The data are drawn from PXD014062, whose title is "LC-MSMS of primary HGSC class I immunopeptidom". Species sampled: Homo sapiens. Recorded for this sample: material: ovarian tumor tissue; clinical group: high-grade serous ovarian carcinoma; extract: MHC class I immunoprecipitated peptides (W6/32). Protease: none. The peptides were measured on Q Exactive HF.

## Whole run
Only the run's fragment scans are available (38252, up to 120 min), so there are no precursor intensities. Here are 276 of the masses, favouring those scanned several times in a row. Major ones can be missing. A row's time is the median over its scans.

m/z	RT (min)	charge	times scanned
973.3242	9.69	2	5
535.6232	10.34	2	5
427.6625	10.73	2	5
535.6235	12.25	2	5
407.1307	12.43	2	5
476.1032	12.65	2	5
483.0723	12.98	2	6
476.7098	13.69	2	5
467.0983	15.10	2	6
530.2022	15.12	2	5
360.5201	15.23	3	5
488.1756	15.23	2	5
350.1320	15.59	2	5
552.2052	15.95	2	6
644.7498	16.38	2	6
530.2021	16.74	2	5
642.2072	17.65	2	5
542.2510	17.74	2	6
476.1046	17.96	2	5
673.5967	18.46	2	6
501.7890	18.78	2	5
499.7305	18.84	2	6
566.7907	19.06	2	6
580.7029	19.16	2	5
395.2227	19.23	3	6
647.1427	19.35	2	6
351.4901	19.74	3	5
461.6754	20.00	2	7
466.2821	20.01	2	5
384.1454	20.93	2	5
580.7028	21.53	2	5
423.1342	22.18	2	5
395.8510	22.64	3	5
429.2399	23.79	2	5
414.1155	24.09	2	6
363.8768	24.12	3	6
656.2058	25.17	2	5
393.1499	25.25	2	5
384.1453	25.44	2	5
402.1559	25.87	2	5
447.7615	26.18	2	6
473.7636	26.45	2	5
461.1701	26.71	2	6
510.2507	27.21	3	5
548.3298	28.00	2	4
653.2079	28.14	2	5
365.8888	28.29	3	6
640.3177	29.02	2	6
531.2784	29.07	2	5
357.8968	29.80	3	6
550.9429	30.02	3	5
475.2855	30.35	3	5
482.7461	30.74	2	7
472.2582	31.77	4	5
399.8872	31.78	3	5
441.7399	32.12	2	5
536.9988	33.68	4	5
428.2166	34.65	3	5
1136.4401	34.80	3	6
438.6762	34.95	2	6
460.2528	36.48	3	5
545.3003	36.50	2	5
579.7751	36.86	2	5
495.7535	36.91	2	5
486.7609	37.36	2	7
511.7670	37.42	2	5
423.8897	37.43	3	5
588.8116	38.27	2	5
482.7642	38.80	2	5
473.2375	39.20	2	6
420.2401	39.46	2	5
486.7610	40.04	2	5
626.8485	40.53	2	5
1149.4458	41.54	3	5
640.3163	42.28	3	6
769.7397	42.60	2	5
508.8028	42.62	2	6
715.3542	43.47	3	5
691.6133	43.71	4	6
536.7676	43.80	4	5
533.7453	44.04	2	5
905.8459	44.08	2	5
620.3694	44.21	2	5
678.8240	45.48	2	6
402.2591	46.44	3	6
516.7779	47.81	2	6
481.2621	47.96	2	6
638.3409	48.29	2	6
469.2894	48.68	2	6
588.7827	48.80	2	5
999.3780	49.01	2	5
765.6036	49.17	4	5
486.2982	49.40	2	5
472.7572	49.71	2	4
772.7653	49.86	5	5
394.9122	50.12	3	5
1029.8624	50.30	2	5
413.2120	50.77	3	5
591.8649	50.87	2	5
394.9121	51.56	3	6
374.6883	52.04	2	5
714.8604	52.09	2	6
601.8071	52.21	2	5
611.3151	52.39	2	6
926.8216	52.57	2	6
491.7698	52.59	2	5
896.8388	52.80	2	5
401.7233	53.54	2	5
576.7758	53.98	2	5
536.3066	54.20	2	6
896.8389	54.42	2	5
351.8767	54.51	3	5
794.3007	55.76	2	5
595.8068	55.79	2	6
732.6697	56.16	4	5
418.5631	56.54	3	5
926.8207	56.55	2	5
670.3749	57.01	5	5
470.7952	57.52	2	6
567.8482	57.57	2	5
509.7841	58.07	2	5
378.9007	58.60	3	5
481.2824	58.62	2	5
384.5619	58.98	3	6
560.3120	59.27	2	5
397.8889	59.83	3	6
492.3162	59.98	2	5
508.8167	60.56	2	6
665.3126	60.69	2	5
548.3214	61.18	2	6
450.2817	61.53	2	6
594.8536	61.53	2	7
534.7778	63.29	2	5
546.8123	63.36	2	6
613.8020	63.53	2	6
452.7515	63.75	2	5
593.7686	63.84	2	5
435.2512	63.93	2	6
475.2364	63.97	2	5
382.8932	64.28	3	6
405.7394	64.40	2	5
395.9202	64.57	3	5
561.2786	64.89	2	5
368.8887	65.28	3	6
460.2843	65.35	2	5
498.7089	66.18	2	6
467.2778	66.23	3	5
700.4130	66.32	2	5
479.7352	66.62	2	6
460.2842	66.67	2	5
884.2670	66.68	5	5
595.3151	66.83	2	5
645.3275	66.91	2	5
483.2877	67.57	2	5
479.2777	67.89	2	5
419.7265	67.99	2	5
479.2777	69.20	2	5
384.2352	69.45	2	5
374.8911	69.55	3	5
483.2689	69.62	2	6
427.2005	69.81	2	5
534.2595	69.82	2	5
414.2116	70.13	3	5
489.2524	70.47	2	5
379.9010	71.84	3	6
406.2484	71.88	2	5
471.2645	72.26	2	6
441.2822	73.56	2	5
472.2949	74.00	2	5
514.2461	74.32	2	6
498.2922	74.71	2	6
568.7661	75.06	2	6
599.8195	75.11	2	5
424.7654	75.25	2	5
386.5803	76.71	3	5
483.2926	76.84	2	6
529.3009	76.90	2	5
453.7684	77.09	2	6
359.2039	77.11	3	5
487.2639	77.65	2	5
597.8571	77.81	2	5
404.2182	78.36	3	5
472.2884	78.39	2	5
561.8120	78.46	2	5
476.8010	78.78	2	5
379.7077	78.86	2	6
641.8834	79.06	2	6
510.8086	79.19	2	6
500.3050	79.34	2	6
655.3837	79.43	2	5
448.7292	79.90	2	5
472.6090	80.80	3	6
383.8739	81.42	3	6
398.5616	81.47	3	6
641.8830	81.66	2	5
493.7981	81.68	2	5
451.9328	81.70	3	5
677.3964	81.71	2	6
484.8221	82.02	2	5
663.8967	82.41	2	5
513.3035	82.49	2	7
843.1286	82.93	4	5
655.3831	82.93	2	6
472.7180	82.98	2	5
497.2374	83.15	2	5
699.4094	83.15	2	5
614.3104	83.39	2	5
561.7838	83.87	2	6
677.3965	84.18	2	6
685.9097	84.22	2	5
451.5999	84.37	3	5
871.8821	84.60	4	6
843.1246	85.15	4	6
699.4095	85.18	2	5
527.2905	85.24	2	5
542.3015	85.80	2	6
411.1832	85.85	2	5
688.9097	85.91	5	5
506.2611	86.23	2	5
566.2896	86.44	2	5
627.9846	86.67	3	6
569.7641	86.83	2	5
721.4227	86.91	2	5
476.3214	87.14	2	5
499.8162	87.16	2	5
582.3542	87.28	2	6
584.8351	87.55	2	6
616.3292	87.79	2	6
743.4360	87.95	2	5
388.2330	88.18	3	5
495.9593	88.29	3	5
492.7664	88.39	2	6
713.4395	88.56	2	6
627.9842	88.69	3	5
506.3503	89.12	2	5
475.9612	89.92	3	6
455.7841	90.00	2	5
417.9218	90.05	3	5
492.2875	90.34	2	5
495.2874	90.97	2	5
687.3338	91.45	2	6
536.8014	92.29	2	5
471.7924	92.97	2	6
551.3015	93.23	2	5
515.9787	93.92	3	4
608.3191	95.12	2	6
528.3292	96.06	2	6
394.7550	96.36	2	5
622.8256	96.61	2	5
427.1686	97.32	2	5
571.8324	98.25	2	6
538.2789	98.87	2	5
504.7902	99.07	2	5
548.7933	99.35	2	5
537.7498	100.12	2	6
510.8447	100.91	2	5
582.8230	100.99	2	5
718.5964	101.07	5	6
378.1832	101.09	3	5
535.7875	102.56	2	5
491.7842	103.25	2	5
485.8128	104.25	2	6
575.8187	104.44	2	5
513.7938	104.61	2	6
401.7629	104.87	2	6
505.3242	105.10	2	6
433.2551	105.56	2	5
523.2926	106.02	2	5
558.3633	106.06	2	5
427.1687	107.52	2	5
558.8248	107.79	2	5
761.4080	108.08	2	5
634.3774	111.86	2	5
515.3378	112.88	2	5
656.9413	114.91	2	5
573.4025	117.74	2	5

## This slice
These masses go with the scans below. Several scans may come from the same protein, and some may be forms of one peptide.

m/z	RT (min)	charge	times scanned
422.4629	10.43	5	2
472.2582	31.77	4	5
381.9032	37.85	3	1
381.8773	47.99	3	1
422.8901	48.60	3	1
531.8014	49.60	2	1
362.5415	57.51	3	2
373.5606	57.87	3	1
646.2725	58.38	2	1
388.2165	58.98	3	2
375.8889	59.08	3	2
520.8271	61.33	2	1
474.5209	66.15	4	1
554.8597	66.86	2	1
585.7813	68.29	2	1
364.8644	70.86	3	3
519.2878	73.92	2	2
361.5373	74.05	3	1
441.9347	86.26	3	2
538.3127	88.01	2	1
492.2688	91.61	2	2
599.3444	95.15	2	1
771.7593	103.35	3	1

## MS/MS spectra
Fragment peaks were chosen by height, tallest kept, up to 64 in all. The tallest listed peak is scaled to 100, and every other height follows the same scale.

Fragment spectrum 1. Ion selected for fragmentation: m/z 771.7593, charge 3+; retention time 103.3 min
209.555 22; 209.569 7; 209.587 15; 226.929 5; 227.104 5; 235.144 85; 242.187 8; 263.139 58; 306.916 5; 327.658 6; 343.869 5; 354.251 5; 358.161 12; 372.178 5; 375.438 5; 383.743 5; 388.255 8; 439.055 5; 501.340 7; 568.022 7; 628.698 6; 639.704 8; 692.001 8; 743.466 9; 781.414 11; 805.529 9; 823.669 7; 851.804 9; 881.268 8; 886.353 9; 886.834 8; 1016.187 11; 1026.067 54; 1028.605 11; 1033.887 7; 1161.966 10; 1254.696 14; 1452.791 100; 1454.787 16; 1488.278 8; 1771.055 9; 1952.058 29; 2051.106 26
Fragment assignments: 388.26 (y3), 501.34 (y4), 743.47 (y6), 1028.61 (y9), 1254.70 (y11), 1452.79 (y13), 1952.06 (y17), 1026.07 (y18(2+)), 263.14 (b2), 235.14 (a2), 227.10 (int. PE), 242.19 (int. LK), 358.16 (int. VEE), 372.18 (int. EEL)
Best candidate: VYVEELKPTPEGDLEILLQK (prob. 0.90)
Source protein: Beta-lactoglobulin (LGB, P02754, Bos taurus), a common contaminant

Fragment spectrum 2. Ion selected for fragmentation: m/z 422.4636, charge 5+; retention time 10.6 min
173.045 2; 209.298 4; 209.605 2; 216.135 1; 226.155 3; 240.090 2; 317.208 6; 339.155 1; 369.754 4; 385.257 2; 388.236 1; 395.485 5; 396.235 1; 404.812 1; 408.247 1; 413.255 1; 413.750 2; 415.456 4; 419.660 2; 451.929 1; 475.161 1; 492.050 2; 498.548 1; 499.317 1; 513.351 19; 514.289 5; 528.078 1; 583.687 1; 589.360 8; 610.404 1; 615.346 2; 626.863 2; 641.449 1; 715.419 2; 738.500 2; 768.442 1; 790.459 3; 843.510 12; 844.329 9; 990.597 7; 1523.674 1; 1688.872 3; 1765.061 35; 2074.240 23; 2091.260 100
Fragment assignments: 513.35 (y4), 641.45 (y5), 738.50 (y6), 369.75 (y6(2+)), 499.32 (y8(2+)), 1765.06 (y14), 990.60 (y16(2+)), 216.14 (b2), 388.24 (int. KKM), 768.44 (int. PERKEK)
Best candidate: KSKPERKEKKMPKPRLK (prob. 0.90)
Source protein: Nuclear ubiquitous casein and cyclin-dependent kinase substrate 1 (NUCKS1, Q9H1E3)

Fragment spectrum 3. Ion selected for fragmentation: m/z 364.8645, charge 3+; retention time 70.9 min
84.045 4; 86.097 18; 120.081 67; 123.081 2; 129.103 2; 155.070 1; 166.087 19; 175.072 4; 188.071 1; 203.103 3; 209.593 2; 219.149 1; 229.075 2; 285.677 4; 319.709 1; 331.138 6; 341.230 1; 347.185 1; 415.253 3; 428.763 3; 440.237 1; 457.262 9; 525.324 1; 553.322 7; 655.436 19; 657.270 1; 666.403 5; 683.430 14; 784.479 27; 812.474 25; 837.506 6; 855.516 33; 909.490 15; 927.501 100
Fragment assignments: 166.09 (y1), 440.24 (y7(2+)), 457.26 (b4), 285.68 (b5(2+)), 683.43 (b6), 812.47 (b7), 927.50 (b8), 553.32 (b5-NH3), 666.40 (b6-NH3), 909.49 (b8-H2O), 655.44 (a6), 784.48 (a7), 84.05 (imm. E-H2O), 86.10 (imm. L/I), 120.08 (imm. F)
Best candidate: GRSRLLEDF (prob. 0.99)
Source protein: Pumilio homolog 1 (PUM1, Q14671) (or a close relative)

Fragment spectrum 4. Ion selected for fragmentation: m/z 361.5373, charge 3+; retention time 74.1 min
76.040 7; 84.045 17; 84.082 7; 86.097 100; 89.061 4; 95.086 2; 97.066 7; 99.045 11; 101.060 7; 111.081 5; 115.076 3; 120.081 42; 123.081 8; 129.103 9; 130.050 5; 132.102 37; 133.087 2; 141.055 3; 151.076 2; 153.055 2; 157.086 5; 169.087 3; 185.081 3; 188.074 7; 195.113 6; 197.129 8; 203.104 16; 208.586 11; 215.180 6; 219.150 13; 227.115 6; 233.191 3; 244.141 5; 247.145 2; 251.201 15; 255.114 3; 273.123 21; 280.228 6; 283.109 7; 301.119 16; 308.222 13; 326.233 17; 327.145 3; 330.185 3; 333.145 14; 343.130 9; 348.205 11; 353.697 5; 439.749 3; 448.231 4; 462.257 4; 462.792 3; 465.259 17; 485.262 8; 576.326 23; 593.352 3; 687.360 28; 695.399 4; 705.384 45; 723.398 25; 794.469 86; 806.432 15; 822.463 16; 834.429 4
Fragment assignments: 132.10 (y1), 244.14 (b2), 448.23 (b4), 576.33 (b5), 723.40 (b6), 822.46 (b7), 227.12 (b2-NH3), 705.38 (b6-H2O), 695.40 (a6), 794.47 (a7), 84.05 (imm. E-H2O), 84.08 (imm. K-NH3), 86.10 (imm. L/I), 120.08 (imm. F)
Best candidate: SRFGKFVEI (prob. 0.95)
Source protein: Unconventional myosin-VI (MYO6, Q9UM54) (or a close relative)

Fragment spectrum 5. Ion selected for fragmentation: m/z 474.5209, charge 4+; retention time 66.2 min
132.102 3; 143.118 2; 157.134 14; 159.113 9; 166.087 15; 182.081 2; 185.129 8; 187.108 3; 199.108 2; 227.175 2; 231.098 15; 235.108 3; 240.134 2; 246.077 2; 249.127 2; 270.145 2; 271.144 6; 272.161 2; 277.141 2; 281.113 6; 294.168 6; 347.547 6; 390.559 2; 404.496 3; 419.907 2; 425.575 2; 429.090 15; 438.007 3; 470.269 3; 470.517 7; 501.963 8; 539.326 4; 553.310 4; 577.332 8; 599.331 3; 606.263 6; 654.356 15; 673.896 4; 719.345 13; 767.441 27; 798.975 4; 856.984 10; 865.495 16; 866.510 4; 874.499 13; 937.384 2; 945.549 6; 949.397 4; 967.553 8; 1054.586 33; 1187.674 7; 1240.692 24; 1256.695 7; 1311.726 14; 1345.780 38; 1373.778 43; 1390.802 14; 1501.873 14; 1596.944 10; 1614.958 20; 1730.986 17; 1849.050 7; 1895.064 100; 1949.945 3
Fragment assignments: 166.09 (y1), 281.11 (y2), 1390.80 (y12), 294.17 (b2), 240.13 (b7(3+)), 945.55 (b9), 1187.67 (b11), 425.58 (b12(3+)), 1373.78 (b13), 1501.87 (b14), 1614.96 (b15), 865.50 (b16(2+)), 577.33 (b16(3+)), 277.14 (b2-NH3), 187.11 (b3-H2O(2+)), 1256.70 (b12-H2O), 1596.94 (b15-H2O), 798.98 (b15-H2O(2+)), 856.98 (b16-NH3(2+)), 1345.78 (a13), 470.27 (prec-NH3(4+)), 1895.06 (prec)
Best candidate: HRPGGGRVKIESVKLDF (prob. 0.99)
Source protein: Microtubule-associated protein 2 (MAP2, P11137)

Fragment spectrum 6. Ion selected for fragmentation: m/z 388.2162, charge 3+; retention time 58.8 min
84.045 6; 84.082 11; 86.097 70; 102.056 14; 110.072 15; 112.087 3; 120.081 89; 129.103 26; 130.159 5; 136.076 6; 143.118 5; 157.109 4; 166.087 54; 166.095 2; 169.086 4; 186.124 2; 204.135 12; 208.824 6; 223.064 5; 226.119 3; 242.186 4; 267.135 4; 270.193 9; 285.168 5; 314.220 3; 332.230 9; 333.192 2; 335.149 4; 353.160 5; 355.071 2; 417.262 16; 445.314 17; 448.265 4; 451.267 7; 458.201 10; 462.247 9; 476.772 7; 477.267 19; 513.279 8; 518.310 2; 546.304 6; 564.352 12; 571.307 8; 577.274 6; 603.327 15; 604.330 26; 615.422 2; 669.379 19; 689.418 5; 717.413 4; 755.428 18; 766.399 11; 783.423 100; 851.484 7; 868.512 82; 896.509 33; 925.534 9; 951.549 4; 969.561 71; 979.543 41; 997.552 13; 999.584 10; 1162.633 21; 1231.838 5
Fragment assignments: 166.09 (y1), 267.14 (y2), 285.17 (b2), 513.28 (b4), 669.38 (b5), 783.42 (b6), 896.51 (b7), 997.55 (b8), 766.40 (b6-NH3), 979.54 (b8-H2O), 755.43 (a6), 868.51 (a7), 969.56 (a8), 1162.63 (prec), 84.05 (imm. Q-NH3), 86.10 (imm. L/I), 112.09 (imm. R-NH3), 120.08 (imm. F)
Best candidate: RQLDRNLTF (prob. 0.99)
Source protein: NADPH oxidase 2 (CYBB, P04839)
Probable second peptide in the scan: RLFEGIIKGK, charge 3, m/z 387.58; its peaks: 204.14 (y2), 270.19 (b2), 332.23 (y3), 417.26 (b3), 445.31 (y4), 546.30 (b4), 603.33 (b5), 615.42 (y6)

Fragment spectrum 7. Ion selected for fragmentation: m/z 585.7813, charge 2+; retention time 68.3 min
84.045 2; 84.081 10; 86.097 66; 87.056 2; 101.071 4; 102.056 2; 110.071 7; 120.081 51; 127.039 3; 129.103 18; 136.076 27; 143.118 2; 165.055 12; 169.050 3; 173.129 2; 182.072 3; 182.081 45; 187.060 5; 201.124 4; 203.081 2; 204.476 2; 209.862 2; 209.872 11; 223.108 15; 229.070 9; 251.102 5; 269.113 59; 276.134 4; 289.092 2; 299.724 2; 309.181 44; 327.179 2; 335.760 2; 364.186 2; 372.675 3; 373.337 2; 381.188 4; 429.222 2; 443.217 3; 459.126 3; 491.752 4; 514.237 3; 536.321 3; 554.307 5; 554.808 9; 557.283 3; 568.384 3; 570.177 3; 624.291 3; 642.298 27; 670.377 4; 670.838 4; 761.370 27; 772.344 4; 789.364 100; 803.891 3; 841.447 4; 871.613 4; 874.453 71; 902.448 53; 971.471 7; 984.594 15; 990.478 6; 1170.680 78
Fragment assignments: 182.08 (y1), 269.11 (y2), 514.24 (b4), 642.30 (b6), 789.36 (b7), 902.45 (b8), 251.10 (y2-H2O), 364.19 (y3-H2O), 624.29 (b6-H2O), 772.34 (b7-NH3), 443.22 (b8-NH3(2+)), 971.47 (b9-H2O), 102.06 (a1), 761.37 (a7), 874.45 (a8), 173.13 (int. LS-CO), 201.12 (int. LS), 276.13 (int. AGF), 84.05 (imm. E-H2O), 86.10 (imm. L/I), 87.06 (imm. N), 120.08 (imm. F), 136.08 (imm. Y)
Best candidate: ERNNAGFLSY (prob. 0.99)
Source protein: NADPH oxidase 2 (CYBB, P04839)

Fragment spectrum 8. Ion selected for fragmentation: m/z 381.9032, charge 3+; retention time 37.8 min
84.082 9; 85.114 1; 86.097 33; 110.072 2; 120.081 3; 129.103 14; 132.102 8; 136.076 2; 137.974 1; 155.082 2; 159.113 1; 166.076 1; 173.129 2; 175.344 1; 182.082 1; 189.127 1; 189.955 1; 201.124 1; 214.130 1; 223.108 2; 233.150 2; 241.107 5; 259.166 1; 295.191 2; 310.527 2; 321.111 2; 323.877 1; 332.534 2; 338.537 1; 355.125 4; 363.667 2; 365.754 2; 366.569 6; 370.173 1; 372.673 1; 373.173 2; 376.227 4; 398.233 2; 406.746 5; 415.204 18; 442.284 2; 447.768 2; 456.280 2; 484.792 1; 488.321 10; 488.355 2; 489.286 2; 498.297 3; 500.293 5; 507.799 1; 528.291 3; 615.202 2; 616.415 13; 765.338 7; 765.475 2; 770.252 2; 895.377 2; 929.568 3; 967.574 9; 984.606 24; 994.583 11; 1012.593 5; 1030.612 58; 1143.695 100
Fragment assignments: 132.10 (y1), 233.15 (y2), 488.32 (y4), 616.42 (y5), 214.13 (b2), 415.20 (b4), 528.29 (b5), 406.75 (b7(2+)), 456.28 (b8(2+)), 1012.59 (b9), 398.23 (b7-NH3(2+)), 447.77 (b8-NH3(2+)), 994.58 (b9-H2O), 498.30 (b9-NH3(2+)), 500.29 (a5), 984.61 (a9), 376.23 (prec-NH3(3+)), 1143.70 (prec), 84.08 (imm. K-NH3), 86.10 (imm. L/I)
Best candidate: GRSNLKRVTL (prob. 0.99)
Source protein: Retinal dehydrogenase 2 (ALDH1A2, O94788)

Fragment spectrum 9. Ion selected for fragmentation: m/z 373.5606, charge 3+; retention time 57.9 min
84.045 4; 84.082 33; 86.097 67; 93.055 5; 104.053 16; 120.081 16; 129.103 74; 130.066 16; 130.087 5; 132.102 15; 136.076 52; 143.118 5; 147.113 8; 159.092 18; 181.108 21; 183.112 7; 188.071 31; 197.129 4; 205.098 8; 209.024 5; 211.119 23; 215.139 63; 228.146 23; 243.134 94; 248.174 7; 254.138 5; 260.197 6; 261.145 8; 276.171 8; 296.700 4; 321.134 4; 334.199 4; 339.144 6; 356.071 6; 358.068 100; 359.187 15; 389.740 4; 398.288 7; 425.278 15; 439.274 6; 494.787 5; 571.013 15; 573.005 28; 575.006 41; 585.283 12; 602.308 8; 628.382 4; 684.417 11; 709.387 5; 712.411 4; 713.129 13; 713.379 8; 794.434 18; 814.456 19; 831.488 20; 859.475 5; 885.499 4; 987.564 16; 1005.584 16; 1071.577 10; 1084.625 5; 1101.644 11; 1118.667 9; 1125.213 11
Fragment assignments: 132.10 (y1), 260.20 (y2), 712.41 (b6), 859.48 (b7), 684.42 (a6), 831.49 (a7), 1118.67 (prec), 84.05 (imm. E-H2O), 84.08 (imm. K-NH3), 86.10 (imm. L/I), 120.08 (imm. F)
Best candidate: QREKGIFKL (prob. 0.80)
Source protein: ETS-related transcription factor Elf-1 (ELF1, P32519) (or a close relative), if the peptide is right

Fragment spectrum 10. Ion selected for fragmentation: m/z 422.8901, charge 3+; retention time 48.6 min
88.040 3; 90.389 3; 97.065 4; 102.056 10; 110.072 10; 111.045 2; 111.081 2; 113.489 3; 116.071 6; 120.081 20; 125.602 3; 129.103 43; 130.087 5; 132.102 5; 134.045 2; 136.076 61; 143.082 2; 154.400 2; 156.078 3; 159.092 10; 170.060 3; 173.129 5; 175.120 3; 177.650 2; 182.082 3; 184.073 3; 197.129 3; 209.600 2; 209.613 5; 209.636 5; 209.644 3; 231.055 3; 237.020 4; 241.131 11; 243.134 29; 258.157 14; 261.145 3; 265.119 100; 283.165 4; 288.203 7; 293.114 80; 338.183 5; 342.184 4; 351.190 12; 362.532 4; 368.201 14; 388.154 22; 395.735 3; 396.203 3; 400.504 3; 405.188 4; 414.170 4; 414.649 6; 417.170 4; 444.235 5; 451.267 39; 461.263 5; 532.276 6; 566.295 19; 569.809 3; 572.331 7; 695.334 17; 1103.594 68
Fragment assignments: 182.08 (y1), 338.18 (y2), 451.27 (y3), 566.30 (y4), 695.33 (y5), 258.16 (b2), 444.24 (b3), 572.33 (b4), 351.19 (b5(2+)), 241.13 (b2-NH3), 342.18 (b5-H2O(2+)), 88.04 (imm. D), 102.06 (imm. E), 136.08 (imm. Y), 159.09 (imm. W)
Best candidate: TRWKEDIRY (prob. 0.99)
Source protein: Myb/SANT-like DNA-binding domain-containing protein 2 (MSANTD2, Q6P1R3)

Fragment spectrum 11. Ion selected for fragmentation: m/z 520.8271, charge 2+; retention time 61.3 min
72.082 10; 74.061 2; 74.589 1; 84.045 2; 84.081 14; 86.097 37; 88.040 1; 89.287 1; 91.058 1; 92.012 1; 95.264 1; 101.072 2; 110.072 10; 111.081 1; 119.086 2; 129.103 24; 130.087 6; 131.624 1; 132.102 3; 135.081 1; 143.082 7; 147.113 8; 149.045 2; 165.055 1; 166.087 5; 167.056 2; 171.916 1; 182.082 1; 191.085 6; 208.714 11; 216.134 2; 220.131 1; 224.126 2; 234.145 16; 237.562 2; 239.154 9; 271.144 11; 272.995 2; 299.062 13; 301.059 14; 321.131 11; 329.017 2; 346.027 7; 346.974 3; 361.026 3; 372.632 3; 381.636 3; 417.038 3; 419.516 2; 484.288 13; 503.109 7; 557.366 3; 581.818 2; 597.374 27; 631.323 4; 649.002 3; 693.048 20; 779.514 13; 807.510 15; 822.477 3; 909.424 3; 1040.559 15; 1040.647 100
Fragment assignments: 147.11 (y1), 234.15 (y2), 557.37 (y5), 484.29 (b4), 597.37 (b5), 807.51 (b7), 129.10 (y1-H2O), 130.09 (y1-NH3), 216.13 (y2-H2O), 779.51 (a7), 1040.65 (prec), 72.08 (imm. V), 84.08 (imm. K-NH3), 86.10 (imm. L/I), 88.04 (imm. D)
Best candidate: RLVDLPISK (prob. 0.99)
Source protein: E3 ubiquitin-protein ligase HECTD1 (HECTD1, Q9ULT8)

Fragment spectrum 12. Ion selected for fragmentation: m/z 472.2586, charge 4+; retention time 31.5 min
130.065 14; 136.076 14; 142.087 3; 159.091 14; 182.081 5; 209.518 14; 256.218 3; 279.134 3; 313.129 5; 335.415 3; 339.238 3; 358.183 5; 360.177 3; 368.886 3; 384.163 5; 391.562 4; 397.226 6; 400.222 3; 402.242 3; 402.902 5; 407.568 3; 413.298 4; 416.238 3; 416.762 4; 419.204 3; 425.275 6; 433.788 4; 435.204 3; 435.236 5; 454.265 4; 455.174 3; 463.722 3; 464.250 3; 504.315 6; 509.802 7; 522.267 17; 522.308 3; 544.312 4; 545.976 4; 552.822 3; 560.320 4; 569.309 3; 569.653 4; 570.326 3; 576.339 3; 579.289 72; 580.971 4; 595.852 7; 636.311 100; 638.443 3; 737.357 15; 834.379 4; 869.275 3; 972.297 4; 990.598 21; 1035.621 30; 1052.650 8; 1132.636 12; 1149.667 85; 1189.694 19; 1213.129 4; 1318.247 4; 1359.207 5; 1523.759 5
Fragment assignments: 279.13 (y2), 435.24 (y3), 522.27 (y4), 579.29 (y5), 636.31 (y6), 737.36 (y7), 413.30 (b3), 638.44 (b5), 425.28 (b8(2+)), 1035.62 (b9), 1149.67 (b10), 360.18 (y7-H2O(2+)), 834.38 (y8-NH3), 416.76 (b8-NH3(2+)), 509.80 (b9-NH3(2+)), 1132.64 (b10-NH3), 358.18 (int. GGSR), 136.08 (imm. Y), 159.09 (imm. W)
Best candidate: KKRPKPGGWNTGGSRYP (prob. 0.99)
Source protein: Major prion protein (PRNP, P04156)

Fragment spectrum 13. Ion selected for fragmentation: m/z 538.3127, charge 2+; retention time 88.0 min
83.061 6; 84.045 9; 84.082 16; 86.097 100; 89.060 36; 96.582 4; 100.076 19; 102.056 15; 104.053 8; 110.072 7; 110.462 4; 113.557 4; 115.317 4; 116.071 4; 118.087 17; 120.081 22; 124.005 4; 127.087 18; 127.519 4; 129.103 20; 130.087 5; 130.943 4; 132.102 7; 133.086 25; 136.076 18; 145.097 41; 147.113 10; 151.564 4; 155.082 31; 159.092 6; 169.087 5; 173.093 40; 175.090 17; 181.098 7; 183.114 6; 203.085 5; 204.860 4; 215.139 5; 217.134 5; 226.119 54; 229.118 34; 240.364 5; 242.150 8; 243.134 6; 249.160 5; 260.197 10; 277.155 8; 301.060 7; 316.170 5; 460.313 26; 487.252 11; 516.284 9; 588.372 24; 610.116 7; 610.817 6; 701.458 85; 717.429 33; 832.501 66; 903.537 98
Fragment assignments: 147.11 (y1), 260.20 (y2), 460.31 (y4), 588.37 (y5), 701.46 (y6), 832.50 (y7), 903.54 (y8), 173.09 (b2), 129.10 (y1-H2O), 130.09 (y1-NH3), 155.08 (b2-H2O), 226.12 (b3-H2O), 145.10 (a2), 175.09 (int. AM-CO), 203.09 (int. AM), 242.15 (int. LQ), 316.17 (int. AML), 84.05 (imm. Q-NH3), 84.08 (imm. K-NH3), 86.10 (imm. L/I), 104.05 (imm. M)
Best candidate: ATAMLQSLLK (prob. 0.99)
Source protein: Unconventional myosin-VI (MYO6, Q9UM54)

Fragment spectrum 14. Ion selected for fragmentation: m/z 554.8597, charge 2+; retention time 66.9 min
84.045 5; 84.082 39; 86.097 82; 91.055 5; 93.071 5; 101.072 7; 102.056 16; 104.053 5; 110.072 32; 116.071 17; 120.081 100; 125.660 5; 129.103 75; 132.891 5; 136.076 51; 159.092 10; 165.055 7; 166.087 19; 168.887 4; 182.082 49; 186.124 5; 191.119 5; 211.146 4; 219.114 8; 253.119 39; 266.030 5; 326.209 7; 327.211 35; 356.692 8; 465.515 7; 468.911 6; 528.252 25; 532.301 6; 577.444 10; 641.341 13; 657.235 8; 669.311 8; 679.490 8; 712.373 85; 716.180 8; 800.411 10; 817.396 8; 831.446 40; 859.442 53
Fragment assignments: none
Best candidate: no peptide assigned

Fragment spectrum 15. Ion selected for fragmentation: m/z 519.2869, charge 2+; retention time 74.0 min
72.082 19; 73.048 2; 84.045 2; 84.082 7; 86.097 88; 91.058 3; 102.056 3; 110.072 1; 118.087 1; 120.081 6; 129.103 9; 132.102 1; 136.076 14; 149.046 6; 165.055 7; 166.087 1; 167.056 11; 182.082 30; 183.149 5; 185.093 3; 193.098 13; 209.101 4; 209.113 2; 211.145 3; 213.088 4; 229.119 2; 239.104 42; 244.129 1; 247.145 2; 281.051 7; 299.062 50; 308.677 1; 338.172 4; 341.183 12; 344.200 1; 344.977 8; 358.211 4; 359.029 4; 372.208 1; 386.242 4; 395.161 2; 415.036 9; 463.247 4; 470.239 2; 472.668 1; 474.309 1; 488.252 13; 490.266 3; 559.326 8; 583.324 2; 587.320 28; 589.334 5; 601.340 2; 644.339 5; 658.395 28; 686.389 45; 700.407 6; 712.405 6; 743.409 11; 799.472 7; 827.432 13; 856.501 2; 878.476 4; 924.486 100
Fragment assignments: 182.08 (y1), 239.10 (y2), 338.17 (y3), 712.41 (y6), 827.43 (y7), 924.49 (y8), 211.15 (b2), 601.34 (b5), 700.41 (b6), 799.47 (b7), 856.50 (b8), 583.32 (b5-H2O), 183.15 (a2), 185.09 (int. PD-CO), 213.09 (int. PD), 244.13 (int. DK), 247.15 (int. FV), 341.18 (int. PDK), 474.31 (int. KFVV), 488.25 (int. PDKF), 490.27 (int. DKFV), 587.32 (int. PDKFV), 686.39 (int. PDKFVV), 72.08 (imm. V), 84.08 (imm. K-NH3), 86.10 (imm. L/I), 120.08 (imm. F), 136.08 (imm. Y)
Best candidate: IPDKFVVGY (prob. 0.99)
Source protein: Hypoxanthine-guanine phosphoribosyltransferase (HPRT1, P00492)

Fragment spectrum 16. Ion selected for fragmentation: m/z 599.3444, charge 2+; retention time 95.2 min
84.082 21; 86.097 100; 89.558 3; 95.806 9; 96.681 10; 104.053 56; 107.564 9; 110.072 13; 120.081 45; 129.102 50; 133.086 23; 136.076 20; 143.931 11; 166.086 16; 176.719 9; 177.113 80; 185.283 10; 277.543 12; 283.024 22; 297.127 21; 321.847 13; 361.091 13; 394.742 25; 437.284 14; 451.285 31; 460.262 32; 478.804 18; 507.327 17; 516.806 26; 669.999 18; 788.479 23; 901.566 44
Fragment assignments: 166.09 (y1), 297.13 (y2), 788.48 (b6), 394.74 (b6(2+)), 901.57 (b7), 451.29 (b7(2+)), 516.81 (b8(2+)), 84.08 (imm. K-NH3), 86.10 (imm. L/I), 104.05 (imm. M), 120.08 (imm. F)
Best candidate: KRKDFLIMF (prob. 0.90)
Source protein: Ceramide synthase 5 (CERS5, Q8N5B7)

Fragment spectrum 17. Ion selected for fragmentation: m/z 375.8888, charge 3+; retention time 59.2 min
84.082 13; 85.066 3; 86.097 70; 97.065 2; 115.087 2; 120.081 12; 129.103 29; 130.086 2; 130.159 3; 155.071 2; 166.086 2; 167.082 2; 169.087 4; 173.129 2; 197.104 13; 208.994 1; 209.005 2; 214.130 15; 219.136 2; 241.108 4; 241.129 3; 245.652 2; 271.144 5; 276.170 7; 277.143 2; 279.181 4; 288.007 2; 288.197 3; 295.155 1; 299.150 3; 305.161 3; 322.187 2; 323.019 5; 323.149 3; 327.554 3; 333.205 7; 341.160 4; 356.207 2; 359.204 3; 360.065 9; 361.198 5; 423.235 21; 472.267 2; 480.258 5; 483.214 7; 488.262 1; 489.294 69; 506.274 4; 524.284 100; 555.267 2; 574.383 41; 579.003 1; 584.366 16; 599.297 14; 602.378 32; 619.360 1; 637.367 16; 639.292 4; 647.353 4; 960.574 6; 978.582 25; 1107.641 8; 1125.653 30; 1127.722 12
Fragment assignments: 166.09 (y1), 322.19 (y2), 423.24 (y3), 524.28 (y4), 637.37 (y5), 214.13 (b2), 361.20 (b3), 489.29 (b4), 602.38 (b5), 960.57 (b8), 305.16 (y2-NH3), 506.27 (y4-H2O), 619.36 (y5-H2O), 197.10 (b2-NH3), 472.27 (b4-NH3), 584.37 (b5-H2O), 333.21 (a3), 574.38 (a5), 1125.65 (prec), 276.17 (int. FK), 359.20 (int. TTR), 84.08 (imm. K-NH3), 86.10 (imm. L/I), 120.08 (imm. F)
Best candidate: GRFKITTRF (prob. 0.99)
Source protein: Tyrosine-protein phosphatase non-receptor type 21 (PTPN21, Q16825)

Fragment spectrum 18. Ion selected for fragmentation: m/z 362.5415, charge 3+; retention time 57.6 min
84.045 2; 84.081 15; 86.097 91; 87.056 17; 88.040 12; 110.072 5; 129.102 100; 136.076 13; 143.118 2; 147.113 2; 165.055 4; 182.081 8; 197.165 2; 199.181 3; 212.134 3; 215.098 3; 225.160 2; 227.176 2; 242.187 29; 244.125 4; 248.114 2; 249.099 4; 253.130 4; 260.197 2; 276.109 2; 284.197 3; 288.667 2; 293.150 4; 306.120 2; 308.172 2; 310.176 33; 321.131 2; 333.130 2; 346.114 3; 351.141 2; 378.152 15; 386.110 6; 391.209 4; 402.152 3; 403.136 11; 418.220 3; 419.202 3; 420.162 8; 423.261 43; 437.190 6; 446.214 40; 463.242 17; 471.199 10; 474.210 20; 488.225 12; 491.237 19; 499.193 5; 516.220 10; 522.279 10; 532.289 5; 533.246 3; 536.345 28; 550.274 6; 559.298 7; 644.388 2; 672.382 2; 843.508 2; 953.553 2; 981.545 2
Fragment assignments: 182.08 (y1), 310.18 (y2), 423.26 (y3), 212.13 (y3(2+)), 536.35 (y4), 843.51 (y7), 437.19 (b4), 550.27 (b5), 293.15 (y2-NH3), 420.16 (b4-NH3), 533.25 (b5-NH3), 87.06 (a1), 522.28 (a5), 284.20 (int. GII), 308.17 (int. HGI), 84.05 (imm. Q-NH3), 84.08 (imm. K-NH3), 86.10 (imm. L/I), 110.07 (imm. H), 136.08 (imm. Y)
Best candidate: NQHGIILKY (prob. 0.99)
Source protein: ADP-ribosylation factor-like protein 6-interacting protein 1 (ARL6IP1, Q15041)

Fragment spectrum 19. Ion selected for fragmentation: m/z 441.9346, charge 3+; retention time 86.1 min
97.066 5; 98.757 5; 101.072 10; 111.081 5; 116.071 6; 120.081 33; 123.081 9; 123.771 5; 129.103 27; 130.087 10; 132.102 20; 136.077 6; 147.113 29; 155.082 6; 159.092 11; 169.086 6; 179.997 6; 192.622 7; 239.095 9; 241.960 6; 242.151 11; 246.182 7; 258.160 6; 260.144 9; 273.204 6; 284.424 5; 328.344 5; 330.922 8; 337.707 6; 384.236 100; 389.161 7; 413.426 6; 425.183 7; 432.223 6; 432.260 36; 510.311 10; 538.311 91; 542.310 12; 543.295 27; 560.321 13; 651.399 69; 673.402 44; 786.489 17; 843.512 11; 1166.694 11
Fragment assignments: 147.11 (y1), 246.18 (y2), 432.26 (y3), 560.32 (y4), 673.40 (y5), 786.49 (y6), 843.51 (y7), 384.24 (b3), 192.62 (b3(2+)), 538.31 (b5), 651.40 (b6), 129.10 (y1-H2O), 130.09 (y1-NH3), 542.31 (y4-H2O), 543.30 (y4-NH3), 155.08 (int. PG), 242.15 (int. LQ), 101.07 (imm. Q), 159.09 (imm. W)
Best candidate: RVQPGLLQWVK (prob. 0.99)
Source protein: Dermokine (DMKN, Q6E0U4)

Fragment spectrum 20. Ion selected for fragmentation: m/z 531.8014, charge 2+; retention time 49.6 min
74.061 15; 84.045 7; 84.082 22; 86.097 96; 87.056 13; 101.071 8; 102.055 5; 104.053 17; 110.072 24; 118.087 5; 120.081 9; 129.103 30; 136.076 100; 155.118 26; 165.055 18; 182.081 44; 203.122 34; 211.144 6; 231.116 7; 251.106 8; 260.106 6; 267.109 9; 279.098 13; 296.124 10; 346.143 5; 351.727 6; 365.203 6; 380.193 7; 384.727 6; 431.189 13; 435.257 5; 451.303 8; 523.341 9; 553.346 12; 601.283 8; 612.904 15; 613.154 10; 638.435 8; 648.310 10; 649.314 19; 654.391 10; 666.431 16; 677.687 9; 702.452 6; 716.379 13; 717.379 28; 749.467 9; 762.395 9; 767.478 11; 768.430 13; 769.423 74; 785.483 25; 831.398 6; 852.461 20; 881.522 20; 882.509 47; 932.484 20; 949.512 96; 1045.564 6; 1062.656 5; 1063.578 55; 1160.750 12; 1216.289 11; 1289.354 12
Fragment assignments: 182.08 (y1), 296.12 (y2), 852.46 (y7), 949.51 (y8), 211.14 (b2), 666.43 (b6), 767.48 (b7), 881.52 (b8), 279.10 (y2-NH3), 932.48 (y8-NH3), 749.47 (b7-H2O), 638.44 (a6), 553.35 (int. PTRVV), 654.39 (int. PTRVVT), 74.06 (imm. T), 86.10 (imm. L/I), 87.06 (imm. N), 136.08 (imm. Y)
Best candidate: IPTRVVTNY (prob. 0.90)
Source protein: Protein-glutamine gamma-glutamyltransferase 2 (TGM2, P21980)

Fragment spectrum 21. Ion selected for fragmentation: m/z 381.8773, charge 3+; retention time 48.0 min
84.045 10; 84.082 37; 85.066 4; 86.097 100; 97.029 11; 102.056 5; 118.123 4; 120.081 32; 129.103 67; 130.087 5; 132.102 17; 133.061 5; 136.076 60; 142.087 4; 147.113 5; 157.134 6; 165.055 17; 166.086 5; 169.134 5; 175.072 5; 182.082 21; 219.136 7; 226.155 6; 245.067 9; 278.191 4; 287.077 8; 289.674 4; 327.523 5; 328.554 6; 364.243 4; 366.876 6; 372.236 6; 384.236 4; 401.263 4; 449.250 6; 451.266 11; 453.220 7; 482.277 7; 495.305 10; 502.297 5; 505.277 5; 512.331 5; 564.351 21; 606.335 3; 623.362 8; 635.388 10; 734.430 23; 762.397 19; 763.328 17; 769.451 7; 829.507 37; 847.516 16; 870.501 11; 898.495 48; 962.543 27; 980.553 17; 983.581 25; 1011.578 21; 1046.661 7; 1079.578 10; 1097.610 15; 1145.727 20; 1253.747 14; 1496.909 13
Fragment assignments: 182.08 (y1), 372.24 (b3), 606.34 (b5), 734.43 (b6), 847.52 (b7), 962.54 (b8), 829.51 (b7-H2O), 84.08 (imm. K-NH3), 86.10 (imm. L/I), 120.08 (imm. F), 136.08 (imm. Y)
Best candidate: SRKSFKLDY (prob. 0.99)
Source protein: N-acyl-phosphatidylethanolamine-hydrolyzing phospholipase D (NAPEPLD, Q6IQ20)

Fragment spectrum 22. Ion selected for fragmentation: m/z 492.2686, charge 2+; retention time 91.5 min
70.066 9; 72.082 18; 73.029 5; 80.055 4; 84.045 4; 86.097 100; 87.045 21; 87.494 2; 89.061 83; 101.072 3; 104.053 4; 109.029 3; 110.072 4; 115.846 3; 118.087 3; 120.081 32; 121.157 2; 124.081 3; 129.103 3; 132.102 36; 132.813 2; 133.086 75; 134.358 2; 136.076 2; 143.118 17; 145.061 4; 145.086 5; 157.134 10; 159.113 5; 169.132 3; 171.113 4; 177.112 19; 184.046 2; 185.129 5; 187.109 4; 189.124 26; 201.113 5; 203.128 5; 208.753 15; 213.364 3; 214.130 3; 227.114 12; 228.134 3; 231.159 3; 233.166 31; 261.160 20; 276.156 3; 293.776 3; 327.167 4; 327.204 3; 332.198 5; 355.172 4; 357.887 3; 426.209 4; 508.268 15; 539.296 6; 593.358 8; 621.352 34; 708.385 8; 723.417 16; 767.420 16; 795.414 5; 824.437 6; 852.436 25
Fragment assignments: 132.10 (y1), 189.12 (y2), 276.16 (y3), 214.13 (b2), 508.27 (b4), 621.35 (b5), 708.39 (b6), 795.41 (b7), 852.44 (b8), 171.11 (y2-H2O), 593.36 (a5), 767.42 (a7), 86.10 (imm. L/I), 120.08 (imm. F)
Best candidate: GRFFLSSGL (prob. 0.99)
Source protein: Transmembrane protein 43 (TMEM43, Q9BTV4)
Probable second peptide in the scan: FLALLAGAHA, charge 2, m/z 492.29; its peaks: 227.11 (y2), 261.16 (b2), 332.20 (b3), 355.17 (y4), 426.21 (y5), 539.30 (y6), 723.42 (y8)

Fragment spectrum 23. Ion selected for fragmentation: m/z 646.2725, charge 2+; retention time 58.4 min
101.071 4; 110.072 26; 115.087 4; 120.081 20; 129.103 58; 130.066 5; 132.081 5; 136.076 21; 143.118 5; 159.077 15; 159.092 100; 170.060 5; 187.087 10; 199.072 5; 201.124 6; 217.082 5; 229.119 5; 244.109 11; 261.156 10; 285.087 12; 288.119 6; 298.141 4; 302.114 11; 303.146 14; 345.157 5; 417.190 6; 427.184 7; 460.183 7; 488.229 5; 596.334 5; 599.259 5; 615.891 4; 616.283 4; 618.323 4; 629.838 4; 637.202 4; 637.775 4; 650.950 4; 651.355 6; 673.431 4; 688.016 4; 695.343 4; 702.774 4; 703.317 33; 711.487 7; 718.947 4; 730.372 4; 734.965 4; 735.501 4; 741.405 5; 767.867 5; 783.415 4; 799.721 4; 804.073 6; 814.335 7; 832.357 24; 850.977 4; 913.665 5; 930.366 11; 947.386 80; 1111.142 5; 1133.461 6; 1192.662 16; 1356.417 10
Fragment assignments: 303.15 (y2), 417.19 (y3), 488.23 (y4), 616.28 (y5), 703.32 (y6), 832.36 (y7), 947.39 (y8), 1133.46 (y9), 159.08 (b2), 345.16 (b3), 460.18 (b4), 599.26 (y5-NH3), 930.37 (y8-NH3), 199.07 (int. ES-H2O), 217.08 (int. ES), 244.11 (int. GW), 302.11 (int. WD), 101.07 (imm. Q), 110.07 (imm. H), 120.08 (imm. F), 159.09 (imm. W)
Best candidate: TGWDESQANHF (prob. 0.99)
Source protein: NADPH oxidase 2 (CYBB, P04839)

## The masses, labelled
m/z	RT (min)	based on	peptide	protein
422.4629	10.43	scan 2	KSKPERKEKKMPKPRLK	NUCKS1
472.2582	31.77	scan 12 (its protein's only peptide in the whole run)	KKRPKPGGWNTGGSRYP	PRNP (rests on one peptide)
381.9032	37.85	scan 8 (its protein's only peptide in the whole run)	GRSNLKRVTL	ALDH1A2 (rests on one peptide)
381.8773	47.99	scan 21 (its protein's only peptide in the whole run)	SRKSFKLDY	NAPEPLD (rests on one peptide)
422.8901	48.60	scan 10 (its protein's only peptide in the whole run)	TRWKEDIRY	MSANTD2 (rests on one peptide)
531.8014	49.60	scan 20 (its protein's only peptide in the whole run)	IPTRVVTNY	TGM2 (rests on one peptide)
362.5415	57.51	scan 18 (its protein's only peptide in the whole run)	NQHGIILKY	ARL6IP1 (rests on one peptide)
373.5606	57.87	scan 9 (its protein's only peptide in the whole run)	QREKGIFKL (uncertain)	ELF1 (or a close relative), if the peptide is right (rests on one peptide)
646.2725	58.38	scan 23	TGWDESQANHF	CYBB
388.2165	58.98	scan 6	RQLDRNLTF	CYBB
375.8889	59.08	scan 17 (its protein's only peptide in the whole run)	GRFKITTRF	PTPN21 (rests on one peptide)
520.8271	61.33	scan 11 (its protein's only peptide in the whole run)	RLVDLPISK	HECTD1 (rests on one peptide)
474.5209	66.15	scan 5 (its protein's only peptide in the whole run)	HRPGGGRVKIESVKLDF	MAP2 (rests on one peptide)
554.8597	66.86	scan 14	no label	-
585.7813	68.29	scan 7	ERNNAGFLSY	CYBB
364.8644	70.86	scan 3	GRSRLLEDF	PUM1 (or a close relative)
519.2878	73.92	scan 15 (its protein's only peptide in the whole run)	IPDKFVVGY	HPRT1 (rests on one peptide)
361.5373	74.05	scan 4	SRFGKFVEI	MYO6 (or a close relative)
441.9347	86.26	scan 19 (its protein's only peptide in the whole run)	RVQPGLLQWVK	DMKN (rests on one peptide)
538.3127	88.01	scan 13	ATAMLQSLLK	MYO6
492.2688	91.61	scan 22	GRFFLSSGL	TMEM43
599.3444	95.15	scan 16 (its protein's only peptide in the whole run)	KRKDFLIMF	CERS5 (rests on one peptide)
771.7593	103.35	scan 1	VYVEELKPTPEGDLEILLQK	LGB of Bos taurus, a contaminant

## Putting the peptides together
- Scans 4 and 13: 2 peptides of Unconventional myosin-VI (MYO6, Q9UM54). These scans cover residues 204-212 and 1285-1294 of its 1294 residues. 1 of the peptides could also come from a close relative.
- Scans 6, 7 and 23: 3 peptides of NADPH oxidase 2 (CYBB, P04839). These scans cover residues 92-100, 467-476 and 481-491 of its 570 residues.